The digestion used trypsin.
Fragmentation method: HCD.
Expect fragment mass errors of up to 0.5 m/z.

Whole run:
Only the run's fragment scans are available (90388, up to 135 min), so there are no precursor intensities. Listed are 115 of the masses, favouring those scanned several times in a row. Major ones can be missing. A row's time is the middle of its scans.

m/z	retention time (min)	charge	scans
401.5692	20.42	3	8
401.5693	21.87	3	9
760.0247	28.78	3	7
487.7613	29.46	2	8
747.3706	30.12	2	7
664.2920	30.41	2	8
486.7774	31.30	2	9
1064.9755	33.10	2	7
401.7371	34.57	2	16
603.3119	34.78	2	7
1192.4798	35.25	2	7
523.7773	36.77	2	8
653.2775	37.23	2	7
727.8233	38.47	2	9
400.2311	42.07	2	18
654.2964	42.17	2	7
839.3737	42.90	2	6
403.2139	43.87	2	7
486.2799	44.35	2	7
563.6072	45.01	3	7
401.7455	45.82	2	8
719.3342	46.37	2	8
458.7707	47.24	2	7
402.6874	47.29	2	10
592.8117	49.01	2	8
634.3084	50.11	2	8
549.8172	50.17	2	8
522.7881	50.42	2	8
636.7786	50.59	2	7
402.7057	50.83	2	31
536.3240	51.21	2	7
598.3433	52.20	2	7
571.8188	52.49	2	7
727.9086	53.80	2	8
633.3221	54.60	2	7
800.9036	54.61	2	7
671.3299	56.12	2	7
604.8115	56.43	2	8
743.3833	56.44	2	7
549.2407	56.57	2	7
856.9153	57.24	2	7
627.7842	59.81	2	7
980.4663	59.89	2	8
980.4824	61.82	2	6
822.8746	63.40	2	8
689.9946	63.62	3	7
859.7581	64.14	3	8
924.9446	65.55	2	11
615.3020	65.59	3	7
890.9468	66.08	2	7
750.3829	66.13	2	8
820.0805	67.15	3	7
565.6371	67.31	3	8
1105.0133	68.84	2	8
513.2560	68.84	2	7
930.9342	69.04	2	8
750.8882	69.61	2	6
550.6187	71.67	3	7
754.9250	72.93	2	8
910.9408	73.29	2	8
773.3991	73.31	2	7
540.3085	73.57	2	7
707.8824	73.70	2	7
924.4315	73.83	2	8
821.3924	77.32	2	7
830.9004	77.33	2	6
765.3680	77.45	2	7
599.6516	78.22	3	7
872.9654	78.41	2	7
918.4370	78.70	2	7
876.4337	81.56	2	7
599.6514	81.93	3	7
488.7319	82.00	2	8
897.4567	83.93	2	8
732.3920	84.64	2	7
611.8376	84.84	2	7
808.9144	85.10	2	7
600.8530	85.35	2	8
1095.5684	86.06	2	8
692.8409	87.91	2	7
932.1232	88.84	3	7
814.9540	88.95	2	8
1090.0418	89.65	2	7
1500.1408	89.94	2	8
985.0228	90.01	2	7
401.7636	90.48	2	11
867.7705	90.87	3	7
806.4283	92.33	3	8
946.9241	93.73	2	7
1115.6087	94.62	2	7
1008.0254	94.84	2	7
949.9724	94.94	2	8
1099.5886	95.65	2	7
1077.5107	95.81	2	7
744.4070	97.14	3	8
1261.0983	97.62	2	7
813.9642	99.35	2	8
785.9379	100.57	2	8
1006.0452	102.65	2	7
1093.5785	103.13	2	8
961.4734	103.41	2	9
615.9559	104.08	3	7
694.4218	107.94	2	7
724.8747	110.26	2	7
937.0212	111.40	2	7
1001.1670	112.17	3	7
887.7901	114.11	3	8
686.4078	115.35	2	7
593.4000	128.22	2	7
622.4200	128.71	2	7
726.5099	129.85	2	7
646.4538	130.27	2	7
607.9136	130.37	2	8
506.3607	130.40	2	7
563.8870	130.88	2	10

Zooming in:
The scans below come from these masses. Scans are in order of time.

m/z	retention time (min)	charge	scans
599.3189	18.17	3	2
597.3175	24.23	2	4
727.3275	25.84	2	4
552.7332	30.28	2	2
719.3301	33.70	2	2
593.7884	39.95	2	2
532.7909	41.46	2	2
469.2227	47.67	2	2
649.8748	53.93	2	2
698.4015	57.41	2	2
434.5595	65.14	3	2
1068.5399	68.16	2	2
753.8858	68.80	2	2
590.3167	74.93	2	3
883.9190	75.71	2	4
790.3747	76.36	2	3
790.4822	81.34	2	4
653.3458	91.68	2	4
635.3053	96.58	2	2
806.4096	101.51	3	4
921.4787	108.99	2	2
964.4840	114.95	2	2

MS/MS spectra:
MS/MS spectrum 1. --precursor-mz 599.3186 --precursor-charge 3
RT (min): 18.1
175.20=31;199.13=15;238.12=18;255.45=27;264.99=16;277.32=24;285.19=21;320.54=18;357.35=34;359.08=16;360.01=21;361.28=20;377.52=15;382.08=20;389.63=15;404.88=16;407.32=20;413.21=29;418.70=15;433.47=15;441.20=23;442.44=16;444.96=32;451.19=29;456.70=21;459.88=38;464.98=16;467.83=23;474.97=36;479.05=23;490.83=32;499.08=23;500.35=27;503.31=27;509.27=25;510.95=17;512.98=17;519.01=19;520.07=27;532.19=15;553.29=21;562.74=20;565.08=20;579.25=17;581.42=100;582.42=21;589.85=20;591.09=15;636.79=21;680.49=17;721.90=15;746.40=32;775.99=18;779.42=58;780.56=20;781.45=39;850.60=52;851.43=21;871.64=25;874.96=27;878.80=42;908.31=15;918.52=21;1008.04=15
Labelled peaks: y1 = 175.20 | y5 = 579.25 | y6 = 680.49 | y7 = 781.45 | y8 = 918.52 | y8++ = 459.88 | y9++ = 509.27 | b2 = 285.19 | b3 = 413.21 | b5 = 581.42 | b7 = 779.42 | b5 isotope = 582.42 | b7 isotope = 780.56
Matches:
- RQQPAPTVHTTTTTTR	0.99

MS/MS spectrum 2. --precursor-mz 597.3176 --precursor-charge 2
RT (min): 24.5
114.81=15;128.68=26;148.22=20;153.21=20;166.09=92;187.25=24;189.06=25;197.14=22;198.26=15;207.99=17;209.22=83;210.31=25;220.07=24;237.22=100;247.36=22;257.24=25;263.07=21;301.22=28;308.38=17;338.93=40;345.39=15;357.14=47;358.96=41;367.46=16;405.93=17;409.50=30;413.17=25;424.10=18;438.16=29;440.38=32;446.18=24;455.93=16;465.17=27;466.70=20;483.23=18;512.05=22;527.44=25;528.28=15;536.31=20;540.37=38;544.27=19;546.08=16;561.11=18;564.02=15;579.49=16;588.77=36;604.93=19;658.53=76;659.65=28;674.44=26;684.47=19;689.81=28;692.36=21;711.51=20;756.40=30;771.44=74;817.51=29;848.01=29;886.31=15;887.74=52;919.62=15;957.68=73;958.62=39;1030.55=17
Labelled peaks: y6 = 658.53 | y7 = 771.44 | y9 = 957.68 | b2 = 237.22 | b3 = 308.38 | b5 = 536.31 | b9 = 919.62 | y2-H2O = 257.24 | b10-NH3 = 1030.55 | a2 = 209.22 | prec-H2O++ = 588.77 | y6 isotope = 659.65 | y9 isotope = 958.62
Matches:
- VHADIPSAQQK	0.99

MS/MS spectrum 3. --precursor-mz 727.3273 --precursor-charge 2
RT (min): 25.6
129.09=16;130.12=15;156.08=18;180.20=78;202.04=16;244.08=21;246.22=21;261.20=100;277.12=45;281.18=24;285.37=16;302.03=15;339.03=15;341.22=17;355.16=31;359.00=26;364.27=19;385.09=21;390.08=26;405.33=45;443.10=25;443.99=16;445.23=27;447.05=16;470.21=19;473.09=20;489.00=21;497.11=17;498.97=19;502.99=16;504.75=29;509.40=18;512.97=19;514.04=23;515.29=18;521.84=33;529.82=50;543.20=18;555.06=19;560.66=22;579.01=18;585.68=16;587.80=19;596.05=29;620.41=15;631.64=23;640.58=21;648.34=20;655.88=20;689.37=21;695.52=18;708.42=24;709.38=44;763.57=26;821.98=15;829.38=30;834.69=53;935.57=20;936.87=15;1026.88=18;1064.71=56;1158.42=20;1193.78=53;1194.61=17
Labelled peaks: y4 = 405.33 | y7 = 648.34 | y8 = 763.57 | y9 = 834.69 | y10 = 935.57 | y11 = 1064.71 | y12 = 1193.78 | b5 = 620.41 | b2 or y2 = 261.20 | y12 isotope = 1194.61
Matches:
- LM[Oxidation]EETADGSVGSNK	0.99

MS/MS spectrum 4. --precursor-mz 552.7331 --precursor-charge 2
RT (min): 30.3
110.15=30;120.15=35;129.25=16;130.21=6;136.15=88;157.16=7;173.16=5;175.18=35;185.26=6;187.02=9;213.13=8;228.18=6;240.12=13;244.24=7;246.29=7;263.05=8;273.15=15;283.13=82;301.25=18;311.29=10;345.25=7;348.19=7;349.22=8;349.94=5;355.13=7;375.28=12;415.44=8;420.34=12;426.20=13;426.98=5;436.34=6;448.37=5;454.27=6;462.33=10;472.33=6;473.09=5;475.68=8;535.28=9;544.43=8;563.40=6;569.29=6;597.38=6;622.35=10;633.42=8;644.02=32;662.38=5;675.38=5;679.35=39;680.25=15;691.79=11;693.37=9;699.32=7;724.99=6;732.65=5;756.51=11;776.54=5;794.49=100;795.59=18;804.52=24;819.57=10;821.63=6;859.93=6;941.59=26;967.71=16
Labelled peaks: y1 = 175.18 | y3 = 349.22 | y4 = 420.34 | y5 = 535.28 | y6 = 622.35 | y7 = 679.35 | y8 = 794.49 | y9 = 941.59 | b2 = 311.29 | b3 = 426.20 | b7 = 756.51 | y1-H2O = 157.16 | y2-H2O = 244.24 | y7-NH3 = 662.38 | y8-H2O = 776.54 | y9-H2O++ = 462.33 | a2 = 283.13 | imm(F) = 120.15 | y7 isotope = 680.25 | y8 isotope = 795.59
Matches:
- YFDGSDASSR	0.99

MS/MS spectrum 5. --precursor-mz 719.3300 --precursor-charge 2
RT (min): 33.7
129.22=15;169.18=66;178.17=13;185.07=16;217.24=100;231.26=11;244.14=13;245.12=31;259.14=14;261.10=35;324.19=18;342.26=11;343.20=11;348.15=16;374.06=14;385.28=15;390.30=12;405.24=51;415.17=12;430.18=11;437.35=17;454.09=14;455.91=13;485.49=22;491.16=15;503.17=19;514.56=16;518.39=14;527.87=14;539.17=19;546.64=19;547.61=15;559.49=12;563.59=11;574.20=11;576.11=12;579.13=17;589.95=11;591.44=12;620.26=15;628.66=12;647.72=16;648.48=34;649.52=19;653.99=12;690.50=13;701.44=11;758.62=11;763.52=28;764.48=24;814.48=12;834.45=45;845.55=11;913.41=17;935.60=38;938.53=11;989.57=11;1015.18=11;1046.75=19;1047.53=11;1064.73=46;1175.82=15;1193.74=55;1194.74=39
Relative to scan 3, this peptide measures about 15.99 Da lighter. The peaks in common include that scan's y4, y7, y8, y9, y10, y11 and y12.
Labelled peaks: y2 = 261.10 | y3 = 348.15 | y4 = 405.24 | y6 = 591.44 | y7 = 648.48 | y8 = 763.52 | y9 = 834.45 | y10 = 935.60 | y11 = 1064.73 | y12 = 1193.74 | b2 = 245.12 | b4 = 503.17 | y1-H2O = 129.22 | y2-NH3 = 244.14 | a2 = 217.24 | y7 isotope = 649.52 | y12 isotope = 1194.74
Matches:
- LMEETADGSVGSNK	0.99

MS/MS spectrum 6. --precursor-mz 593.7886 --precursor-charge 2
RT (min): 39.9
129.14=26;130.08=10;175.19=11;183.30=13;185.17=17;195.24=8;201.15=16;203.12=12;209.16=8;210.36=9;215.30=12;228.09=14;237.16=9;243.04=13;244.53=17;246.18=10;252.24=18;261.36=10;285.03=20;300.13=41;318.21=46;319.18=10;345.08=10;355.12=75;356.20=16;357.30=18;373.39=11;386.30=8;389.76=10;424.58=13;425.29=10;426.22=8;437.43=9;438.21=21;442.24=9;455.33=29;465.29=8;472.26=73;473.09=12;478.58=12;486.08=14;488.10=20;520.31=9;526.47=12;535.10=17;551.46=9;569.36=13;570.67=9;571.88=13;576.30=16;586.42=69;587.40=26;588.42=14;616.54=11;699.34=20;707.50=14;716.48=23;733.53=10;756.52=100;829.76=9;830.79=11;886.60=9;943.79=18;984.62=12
Labelled peaks: y2 = 261.36 | y4 = 472.26 | y5 = 586.42 | y6 = 699.34 | y7 = 756.52 | y9 = 984.62 | b2 = 203.12 | b3 = 318.21 | b5 = 488.10 | y1-H2O = 129.14 | y3-H2O = 357.30 | y5-NH3 = 569.36 | b2-H2O = 185.17 | b3-H2O = 300.13 | a2 = 175.19 | y4 isotope = 473.09 | y5 isotope = 587.40
Matches:
- DSDLGLNPNNK	0.99

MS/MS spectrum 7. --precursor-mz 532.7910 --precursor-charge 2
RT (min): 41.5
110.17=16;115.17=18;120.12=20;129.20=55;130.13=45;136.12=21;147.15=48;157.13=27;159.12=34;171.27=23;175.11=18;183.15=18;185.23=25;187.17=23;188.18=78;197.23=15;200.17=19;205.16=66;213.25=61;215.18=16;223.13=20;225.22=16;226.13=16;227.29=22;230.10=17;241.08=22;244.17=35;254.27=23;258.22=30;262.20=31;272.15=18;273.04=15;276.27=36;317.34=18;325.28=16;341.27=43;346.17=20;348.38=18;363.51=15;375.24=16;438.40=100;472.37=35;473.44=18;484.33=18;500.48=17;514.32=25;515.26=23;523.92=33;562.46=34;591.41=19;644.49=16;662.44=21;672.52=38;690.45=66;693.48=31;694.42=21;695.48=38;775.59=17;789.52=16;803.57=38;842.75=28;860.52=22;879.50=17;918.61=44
Labelled peaks: y1 = 147.15 | y2 = 262.20 | y6 = 690.45 | b5 = 591.41 | b7 = 803.57 | b8 = 918.61 | a1 = 129.20 | a2 = 200.17 | a6 = 662.44 | b3 or y3 = 375.24 | prec-H2O++ = 523.92 | imm(F) = 120.12
Matches:
- RAFESVLDK	0.99

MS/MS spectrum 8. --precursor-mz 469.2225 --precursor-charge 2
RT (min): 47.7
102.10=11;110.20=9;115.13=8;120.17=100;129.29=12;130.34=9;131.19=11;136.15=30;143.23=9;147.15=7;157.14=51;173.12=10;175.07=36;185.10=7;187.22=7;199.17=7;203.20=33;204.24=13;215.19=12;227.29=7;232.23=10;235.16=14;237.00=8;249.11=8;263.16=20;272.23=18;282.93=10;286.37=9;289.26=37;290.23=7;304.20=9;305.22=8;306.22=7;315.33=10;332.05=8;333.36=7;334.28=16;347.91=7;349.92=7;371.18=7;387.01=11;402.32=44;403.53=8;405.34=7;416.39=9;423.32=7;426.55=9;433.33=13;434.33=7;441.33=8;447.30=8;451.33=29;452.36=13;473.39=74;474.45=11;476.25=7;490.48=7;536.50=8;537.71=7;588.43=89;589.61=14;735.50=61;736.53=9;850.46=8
Labelled peaks: y2 = 232.23 | y3 = 289.26 | y4 = 402.32 | y5 = 473.39 | y6 = 588.43 | y7 = 735.50 | y8 = 850.46 | b2 = 203.20 | y1-H2O = 157.14 | y2-NH3 = 215.19 | y3-NH3 = 272.23 | b2-H2O = 185.10 | b4-H2O = 447.30 | a2 or y1 = 175.07 | imm(F) = 120.17 | y5 isotope = 474.45 | y6 isotope = 589.61 | y7 isotope = 736.53
Matches:
- SDFDALGGR	0.99

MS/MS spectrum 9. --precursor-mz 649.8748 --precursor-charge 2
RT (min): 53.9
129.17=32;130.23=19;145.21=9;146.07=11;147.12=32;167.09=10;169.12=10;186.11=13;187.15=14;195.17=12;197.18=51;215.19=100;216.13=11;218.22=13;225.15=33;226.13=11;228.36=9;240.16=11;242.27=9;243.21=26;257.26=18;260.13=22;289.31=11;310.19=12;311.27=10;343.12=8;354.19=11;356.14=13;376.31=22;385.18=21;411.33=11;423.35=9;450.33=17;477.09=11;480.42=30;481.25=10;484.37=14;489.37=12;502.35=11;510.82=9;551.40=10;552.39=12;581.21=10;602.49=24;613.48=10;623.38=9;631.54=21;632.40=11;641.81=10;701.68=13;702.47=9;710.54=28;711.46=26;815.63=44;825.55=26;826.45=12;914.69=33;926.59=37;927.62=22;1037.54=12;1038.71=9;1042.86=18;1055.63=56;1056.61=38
Labelled peaks: y1 = 147.12 | y2 = 218.22 | y3 = 289.31 | y4 = 376.31 | y5 = 489.37 | y6 = 602.49 | y7 = 701.68 | y8 = 815.63 | y9 = 914.69 | y10 = 1042.86 | b2 = 129.17 | b3 = 257.26 | b4 = 385.18 | b5 = 484.37 | b3-NH3 = 240.16
Matches:
- AGQQVNVIISAAK	0.99

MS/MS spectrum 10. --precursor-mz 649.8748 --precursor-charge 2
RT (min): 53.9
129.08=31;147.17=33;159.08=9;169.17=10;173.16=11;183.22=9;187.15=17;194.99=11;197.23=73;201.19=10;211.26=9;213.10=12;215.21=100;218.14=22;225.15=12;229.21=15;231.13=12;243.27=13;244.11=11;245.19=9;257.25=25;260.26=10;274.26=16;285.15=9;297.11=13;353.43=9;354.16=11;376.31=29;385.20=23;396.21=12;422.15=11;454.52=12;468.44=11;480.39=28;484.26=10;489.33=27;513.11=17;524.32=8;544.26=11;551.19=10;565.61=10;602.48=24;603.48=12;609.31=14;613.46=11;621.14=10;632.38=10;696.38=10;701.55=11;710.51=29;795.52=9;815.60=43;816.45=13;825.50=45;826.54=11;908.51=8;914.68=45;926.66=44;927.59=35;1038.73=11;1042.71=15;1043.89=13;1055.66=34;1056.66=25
The same precursor as scan 9 and at about the same time. Shared peaks include that scan's y2, y4, y5, y6, y7, y8, y9 and y10.
Labelled peaks: y1 = 147.17 | y2 = 218.14 | y4 = 376.31 | y5 = 489.33 | y6 = 602.48 | y7 = 701.55 | y8 = 815.60 | y9 = 914.68 | y10 = 1042.71 | b2 = 129.08 | b3 = 257.25 | b4 = 385.20 | b5 = 484.26 | y2-NH3 = 201.19 | a3 = 229.21 | y6 isotope = 603.48 | y8 isotope = 816.45
Matches:
- AGQQVNVIISAAK	0.99

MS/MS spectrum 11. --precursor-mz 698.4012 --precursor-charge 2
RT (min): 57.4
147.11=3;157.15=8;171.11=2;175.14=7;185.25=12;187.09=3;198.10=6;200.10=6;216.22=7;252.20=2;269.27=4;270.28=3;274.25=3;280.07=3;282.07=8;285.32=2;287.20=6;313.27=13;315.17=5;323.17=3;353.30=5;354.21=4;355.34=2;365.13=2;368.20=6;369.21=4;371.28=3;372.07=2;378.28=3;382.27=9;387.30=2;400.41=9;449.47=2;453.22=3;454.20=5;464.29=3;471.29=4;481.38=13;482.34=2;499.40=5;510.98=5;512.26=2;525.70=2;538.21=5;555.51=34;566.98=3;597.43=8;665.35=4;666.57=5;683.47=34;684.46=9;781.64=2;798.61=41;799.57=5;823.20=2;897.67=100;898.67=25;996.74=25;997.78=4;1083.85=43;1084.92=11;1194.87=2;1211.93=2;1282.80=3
Labelled peaks: y1 = 175.14 | y2 = 274.25 | y3 = 387.30 | y5 = 555.51 | y6 = 683.47 | y7 = 798.61 | y8 = 897.67 | y8++ = 449.47 | y9 = 996.74 | y10 = 1083.85 | y11 = 1211.93 | y12 = 1282.80 | b2 = 185.25 | b3 = 313.27 | b4 = 400.41 | b5 = 499.40 | y6-NH3 = 666.57 | y7-NH3 = 781.64 | y11-NH3 = 1194.87 | b4-H2O = 382.27 | b5-H2O = 481.38 | a3 = 285.32 | y1-H2O or a2 = 157.15 | y6 isotope = 684.46 | y7 isotope = 799.57 | y8 isotope = 898.67 | y9 isotope = 997.78 | y10 isotope = 1084.92
Matches:
- LAQSVVDQPALVR	0.99

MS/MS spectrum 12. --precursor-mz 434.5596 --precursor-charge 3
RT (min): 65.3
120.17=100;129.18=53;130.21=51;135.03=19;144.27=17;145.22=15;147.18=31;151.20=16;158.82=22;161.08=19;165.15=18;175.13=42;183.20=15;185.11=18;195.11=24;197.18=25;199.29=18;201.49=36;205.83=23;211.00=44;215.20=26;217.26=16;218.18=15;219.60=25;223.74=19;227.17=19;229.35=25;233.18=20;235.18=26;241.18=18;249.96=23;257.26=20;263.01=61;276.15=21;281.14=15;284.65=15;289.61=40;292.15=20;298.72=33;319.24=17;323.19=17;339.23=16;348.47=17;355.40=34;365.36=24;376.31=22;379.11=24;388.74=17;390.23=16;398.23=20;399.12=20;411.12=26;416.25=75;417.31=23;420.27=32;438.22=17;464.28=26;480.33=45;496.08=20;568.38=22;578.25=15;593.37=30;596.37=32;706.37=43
Labelled peaks: y1 = 147.18 | y2 = 218.18 | y3 = 365.36 | y4 = 480.33 | y5 = 593.37 | y6 = 706.37 | b2++ = 151.20 | b3 = 438.22 | b3++ = 219.60 | b5 = 596.37 | b5++ = 298.72 | b6++ = 355.40 | y1-H2O = 129.18 | b3-H2O = 420.27 | b10++ or b5-H2O = 578.25 | imm(F) = 120.17
Matches:
- HYHSALLDFAK	0.99

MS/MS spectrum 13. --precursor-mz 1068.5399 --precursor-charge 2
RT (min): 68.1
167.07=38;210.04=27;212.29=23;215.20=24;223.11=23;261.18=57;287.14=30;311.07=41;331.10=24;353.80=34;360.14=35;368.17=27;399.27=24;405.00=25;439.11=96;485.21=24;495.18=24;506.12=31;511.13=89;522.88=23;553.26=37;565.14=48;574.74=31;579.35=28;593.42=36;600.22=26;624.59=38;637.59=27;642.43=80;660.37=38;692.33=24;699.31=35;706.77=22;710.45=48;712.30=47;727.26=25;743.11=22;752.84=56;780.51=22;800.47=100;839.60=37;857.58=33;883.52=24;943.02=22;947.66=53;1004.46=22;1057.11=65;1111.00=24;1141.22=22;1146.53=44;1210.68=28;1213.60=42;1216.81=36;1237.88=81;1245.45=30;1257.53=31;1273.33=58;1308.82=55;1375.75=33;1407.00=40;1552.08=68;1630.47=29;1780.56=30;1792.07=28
Labelled peaks: y17 = 1552.08 | b2 = 261.18 | b3 = 360.14 | b8 = 727.26 | b15 = 1308.82 | b9-H2O = 780.51 | y13 or b14 = 1237.88
Matches:
- YPVPGAAAATAVPAASYGTTGSR	0.90

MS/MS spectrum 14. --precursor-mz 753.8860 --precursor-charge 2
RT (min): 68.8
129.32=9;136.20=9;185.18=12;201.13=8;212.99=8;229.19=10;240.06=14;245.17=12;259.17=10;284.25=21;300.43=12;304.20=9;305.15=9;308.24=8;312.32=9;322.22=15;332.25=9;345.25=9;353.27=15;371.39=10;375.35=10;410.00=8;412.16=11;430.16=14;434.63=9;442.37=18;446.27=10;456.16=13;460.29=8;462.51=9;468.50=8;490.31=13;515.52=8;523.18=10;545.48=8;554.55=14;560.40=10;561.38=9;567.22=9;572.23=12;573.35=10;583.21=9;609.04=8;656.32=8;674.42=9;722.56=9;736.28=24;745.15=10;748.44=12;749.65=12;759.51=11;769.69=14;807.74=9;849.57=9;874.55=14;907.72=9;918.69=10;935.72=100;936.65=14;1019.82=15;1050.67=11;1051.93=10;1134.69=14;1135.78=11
Labelled peaks: y3 = 332.25 | y5 = 560.40 | y7 = 748.44 | y9 = 918.69 | y10 = 1019.82 | y11 = 1134.69 | b8 = 759.51 | b3-H2O = 284.25 | a4 = 345.25 | a5 = 460.29 | prec-H2O++ = 745.15 | y11 isotope = 1135.78
Matches:
- TSLADTGLSTLDGQK	0.90

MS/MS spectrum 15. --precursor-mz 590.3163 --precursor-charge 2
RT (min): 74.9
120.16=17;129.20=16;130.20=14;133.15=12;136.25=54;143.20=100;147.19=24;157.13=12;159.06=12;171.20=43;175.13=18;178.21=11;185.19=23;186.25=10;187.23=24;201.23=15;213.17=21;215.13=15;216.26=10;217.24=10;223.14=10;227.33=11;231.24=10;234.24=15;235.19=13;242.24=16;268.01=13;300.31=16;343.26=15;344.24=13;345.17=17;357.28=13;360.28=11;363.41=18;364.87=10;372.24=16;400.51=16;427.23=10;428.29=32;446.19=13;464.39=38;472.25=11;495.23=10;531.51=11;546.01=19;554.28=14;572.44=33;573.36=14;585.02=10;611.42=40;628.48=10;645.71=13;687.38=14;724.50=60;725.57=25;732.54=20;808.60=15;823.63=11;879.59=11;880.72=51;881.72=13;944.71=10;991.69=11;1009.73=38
Labelled peaks: y1 = 147.19 | y2 = 234.24 | y3 = 363.41 | y4 = 464.39 | y5 = 611.42 | y6 = 724.50 | y7 = 823.63 | y8 = 880.72 | y9 = 1009.73 | b2 = 171.20 | b3 = 300.31 | b4 = 357.28 | y1-H2O = 129.20 | y9-H2O = 991.69 | a2 = 143.20 | imm(F) = 120.16 | y6 isotope = 725.57 | y8 isotope = 881.72
Matches:
- GLEGVLFTESK	0.99

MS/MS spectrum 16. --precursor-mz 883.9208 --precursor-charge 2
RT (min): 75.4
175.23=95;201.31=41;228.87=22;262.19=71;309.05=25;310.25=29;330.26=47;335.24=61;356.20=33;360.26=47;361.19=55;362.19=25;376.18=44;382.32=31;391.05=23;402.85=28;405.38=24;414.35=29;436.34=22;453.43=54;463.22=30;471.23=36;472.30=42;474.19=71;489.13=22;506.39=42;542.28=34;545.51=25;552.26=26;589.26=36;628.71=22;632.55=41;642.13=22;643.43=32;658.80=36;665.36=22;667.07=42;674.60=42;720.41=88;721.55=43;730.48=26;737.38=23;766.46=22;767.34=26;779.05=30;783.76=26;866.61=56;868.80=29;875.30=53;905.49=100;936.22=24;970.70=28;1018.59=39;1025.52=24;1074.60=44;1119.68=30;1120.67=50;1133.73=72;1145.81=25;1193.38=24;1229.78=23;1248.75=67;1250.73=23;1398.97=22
Labelled peaks: y1 = 175.23 | y3 = 361.19 | y6 = 720.41 | y8 = 905.49 | y8++ = 453.43 | y9 = 1018.59 | y10 = 1133.73 | y11 = 1248.75 | b3 = 335.24 | prec-H2O++ = 875.30 | y6 isotope = 721.55
Matches:
- GNYALDDLGQPVYGER	0.99

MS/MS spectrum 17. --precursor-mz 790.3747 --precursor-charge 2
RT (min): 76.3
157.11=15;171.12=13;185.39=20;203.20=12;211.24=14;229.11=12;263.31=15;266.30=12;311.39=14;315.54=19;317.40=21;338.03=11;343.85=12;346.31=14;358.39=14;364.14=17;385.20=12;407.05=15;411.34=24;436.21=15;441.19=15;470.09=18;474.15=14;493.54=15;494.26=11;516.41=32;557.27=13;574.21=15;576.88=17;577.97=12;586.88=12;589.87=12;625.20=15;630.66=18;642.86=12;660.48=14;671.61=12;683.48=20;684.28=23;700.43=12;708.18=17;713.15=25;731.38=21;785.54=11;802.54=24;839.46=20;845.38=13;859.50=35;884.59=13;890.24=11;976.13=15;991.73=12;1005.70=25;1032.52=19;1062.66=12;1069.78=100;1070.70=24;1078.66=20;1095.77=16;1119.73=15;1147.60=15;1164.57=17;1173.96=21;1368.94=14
Labelled peaks: y4 = 474.15 | y6 = 660.48 | y7 = 731.38 | y8 = 802.54 | y9 = 859.50 | y11 = 1069.78 | b2 = 263.31 | b3 = 364.14 | y1-H2O = 157.11 | y8-NH3 = 785.54 | b3-H2O = 346.31 | y11 isotope = 1070.70
Matches:
- FDTM[Oxidation]PLGAAADELGR	0.99

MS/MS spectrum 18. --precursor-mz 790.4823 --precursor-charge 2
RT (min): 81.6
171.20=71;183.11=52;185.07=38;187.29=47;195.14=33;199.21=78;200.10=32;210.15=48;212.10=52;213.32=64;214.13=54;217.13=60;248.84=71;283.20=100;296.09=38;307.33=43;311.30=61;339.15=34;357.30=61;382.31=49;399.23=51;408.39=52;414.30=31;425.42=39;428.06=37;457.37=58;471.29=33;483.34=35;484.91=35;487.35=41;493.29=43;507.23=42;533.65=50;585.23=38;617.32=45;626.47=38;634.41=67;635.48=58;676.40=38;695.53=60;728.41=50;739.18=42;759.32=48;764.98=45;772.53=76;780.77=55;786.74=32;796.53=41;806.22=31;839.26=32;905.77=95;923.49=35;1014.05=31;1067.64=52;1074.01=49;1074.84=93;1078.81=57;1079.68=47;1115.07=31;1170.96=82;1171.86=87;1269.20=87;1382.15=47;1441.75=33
Labelled peaks: y3 = 357.30 | y6 = 695.53 | y8 = 905.77 | y11 = 1170.96 | b2 = 199.21 | b6 = 507.23 | b9 = 772.53 | a2 = 171.20
Matches:
- VVGGPPPAPLPQLPIK	0.99

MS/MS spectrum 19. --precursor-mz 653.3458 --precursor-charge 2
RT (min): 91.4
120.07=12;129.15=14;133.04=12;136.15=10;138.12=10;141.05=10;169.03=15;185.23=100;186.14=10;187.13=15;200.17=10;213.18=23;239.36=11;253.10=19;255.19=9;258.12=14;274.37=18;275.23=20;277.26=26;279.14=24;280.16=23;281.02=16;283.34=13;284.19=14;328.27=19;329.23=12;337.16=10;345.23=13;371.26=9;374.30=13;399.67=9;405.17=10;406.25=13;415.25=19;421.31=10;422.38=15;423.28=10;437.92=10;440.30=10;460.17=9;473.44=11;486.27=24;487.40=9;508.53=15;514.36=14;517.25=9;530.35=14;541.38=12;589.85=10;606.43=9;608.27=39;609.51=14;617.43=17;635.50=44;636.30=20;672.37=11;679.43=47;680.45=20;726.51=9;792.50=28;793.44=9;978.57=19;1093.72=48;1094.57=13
Labelled peaks: y2 = 275.23 | y3 = 422.38 | y5 = 608.27 | y6 = 679.43 | y7 = 792.50 | y8 = 978.57 | y9 = 1093.72 | b2 = 213.18 | b3 = 328.27 | b4 = 514.36 | y1-H2O = 129.15 | a2 = 185.23 | a4 = 486.27 | imm(F) = 120.07 | y7 isotope = 793.44 | y9 isotope = 1094.57
Matches:
- IVDWLAGEFQK	0.99

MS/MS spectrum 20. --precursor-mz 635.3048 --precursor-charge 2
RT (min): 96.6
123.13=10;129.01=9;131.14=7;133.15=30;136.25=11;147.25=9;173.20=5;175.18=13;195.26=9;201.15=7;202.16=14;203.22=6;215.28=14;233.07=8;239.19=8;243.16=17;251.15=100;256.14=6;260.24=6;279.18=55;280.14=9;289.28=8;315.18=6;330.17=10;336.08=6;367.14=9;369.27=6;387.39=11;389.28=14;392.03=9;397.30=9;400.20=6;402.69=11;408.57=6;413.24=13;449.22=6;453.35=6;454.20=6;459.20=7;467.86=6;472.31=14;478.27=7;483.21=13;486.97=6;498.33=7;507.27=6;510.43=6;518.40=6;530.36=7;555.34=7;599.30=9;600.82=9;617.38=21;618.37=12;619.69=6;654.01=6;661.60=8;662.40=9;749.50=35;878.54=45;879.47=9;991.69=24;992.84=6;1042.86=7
Labelled peaks: y1 = 147.25 | y2 = 260.24 | y6 = 662.40 | y7 = 749.50 | y8 = 878.54 | y9 = 991.69 | b2 = 279.18 | a2 = 251.15 | imm(Y) = 136.25 | y8 isotope = 879.47 | y9 isotope = 992.84
Matches:
- DYIESMEAALK	0.99

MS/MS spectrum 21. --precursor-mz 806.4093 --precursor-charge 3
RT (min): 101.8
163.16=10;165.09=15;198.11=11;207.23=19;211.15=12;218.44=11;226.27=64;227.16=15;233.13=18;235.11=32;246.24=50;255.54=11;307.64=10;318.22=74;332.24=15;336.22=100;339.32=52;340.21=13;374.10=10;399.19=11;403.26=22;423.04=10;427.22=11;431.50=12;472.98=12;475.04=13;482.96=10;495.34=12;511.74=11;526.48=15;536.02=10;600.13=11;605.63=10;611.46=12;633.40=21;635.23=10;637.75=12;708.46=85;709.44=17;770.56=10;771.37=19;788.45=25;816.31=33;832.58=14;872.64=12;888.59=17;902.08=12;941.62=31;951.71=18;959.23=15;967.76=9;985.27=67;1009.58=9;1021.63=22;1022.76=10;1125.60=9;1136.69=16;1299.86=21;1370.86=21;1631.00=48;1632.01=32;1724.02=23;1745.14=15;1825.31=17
Labelled peaks: y2 = 246.24 | y5 = 611.46 | y6 = 708.46 | y9 = 1021.63 | y10 = 1136.69 | y12 = 1370.86 | y14 = 1631.00 | y14++ = 816.31 | y15++ = 872.64 | y17++ = 985.27 | b2 = 235.11 | b3 = 336.22 | b3-H2O = 318.22 | b7-NH3 = 770.56 | a2 = 207.23 | y6 isotope = 709.44 | y9 isotope = 1022.76 | y14 isotope = 1632.01
Matches:
- AYTLPQLPYAYDALEPHIDAR	0.99

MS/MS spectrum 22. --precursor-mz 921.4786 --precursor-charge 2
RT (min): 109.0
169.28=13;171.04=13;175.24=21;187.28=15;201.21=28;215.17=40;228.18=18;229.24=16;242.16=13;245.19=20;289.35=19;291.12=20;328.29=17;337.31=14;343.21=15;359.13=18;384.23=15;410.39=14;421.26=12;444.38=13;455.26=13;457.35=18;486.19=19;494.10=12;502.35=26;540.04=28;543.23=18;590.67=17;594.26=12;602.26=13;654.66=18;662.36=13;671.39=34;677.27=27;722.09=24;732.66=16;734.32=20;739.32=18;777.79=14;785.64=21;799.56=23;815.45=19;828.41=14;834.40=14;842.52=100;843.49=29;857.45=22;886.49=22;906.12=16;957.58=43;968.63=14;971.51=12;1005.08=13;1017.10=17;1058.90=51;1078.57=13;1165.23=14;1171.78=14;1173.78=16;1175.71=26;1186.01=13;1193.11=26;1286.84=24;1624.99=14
Labelled peaks: y1 = 175.24 | y8 = 842.52 | y9 = 957.58 | y11 = 1171.78 | y12 = 1286.84 | b2 = 215.17 | b3 = 328.29 | b6 = 671.39 | a2 = 187.28 | y8 isotope = 843.49
Matches:
- DVLDLDLTDPASVEALR	0.99

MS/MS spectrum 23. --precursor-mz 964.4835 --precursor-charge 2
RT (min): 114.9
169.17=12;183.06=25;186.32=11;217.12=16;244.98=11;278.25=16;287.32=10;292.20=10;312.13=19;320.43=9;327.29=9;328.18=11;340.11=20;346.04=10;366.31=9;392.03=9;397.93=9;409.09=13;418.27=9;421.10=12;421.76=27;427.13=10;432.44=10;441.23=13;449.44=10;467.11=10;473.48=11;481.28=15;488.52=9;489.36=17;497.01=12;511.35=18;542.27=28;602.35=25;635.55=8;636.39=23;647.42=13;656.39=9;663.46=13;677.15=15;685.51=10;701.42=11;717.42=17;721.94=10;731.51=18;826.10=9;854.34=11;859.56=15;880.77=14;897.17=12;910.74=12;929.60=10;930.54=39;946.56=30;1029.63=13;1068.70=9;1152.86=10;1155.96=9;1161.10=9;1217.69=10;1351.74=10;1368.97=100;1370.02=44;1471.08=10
Labelled peaks: y4 = 418.27 | y5 = 489.36 | y6 = 602.35 | y7 = 731.51 | y8 = 859.56 | y9 = 930.54 | y10 = 1029.63 | y12++ = 636.39 | y13 = 1368.97 | b3-H2O = 328.18 | b4-H2O = 441.23 | b5-H2O = 542.27 | a2 = 217.12 | y13 isotope = 1370.02
Matches:
- EDTLTPIEVAQEIADAGR	0.99

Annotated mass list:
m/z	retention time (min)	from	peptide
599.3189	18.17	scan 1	RQQPAPTVHTTTTTTR
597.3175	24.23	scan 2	VHADIPSAQQK
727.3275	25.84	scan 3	LM[Oxidation]EETADGSVGSNK
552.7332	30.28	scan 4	YFDGSDASSR
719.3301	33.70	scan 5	LMEETADGSVGSNK
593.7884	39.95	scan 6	DSDLGLNPNNK
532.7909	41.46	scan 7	RAFESVLDK
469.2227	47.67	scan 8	SDFDALGGR
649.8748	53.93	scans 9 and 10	AGQQVNVIISAAK
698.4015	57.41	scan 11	LAQSVVDQPALVR
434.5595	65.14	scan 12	HYHSALLDFAK
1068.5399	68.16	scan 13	YPVPGAAAATAVPAASYGTTGSR
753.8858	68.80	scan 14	TSLADTGLSTLDGQK
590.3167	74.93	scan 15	GLEGVLFTESK
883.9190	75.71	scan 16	GNYALDDLGQPVYGER
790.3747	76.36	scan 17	FDTM[Oxidation]PLGAAADELGR
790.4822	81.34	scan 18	VVGGPPPAPLPQLPIK
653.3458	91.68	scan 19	IVDWLAGEFQK
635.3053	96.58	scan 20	DYIESMEAALK
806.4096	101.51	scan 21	AYTLPQLPYAYDALEPHIDAR
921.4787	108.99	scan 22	DVLDLDLTDPASVEALR
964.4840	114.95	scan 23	EDTLTPIEVAQEIADAGR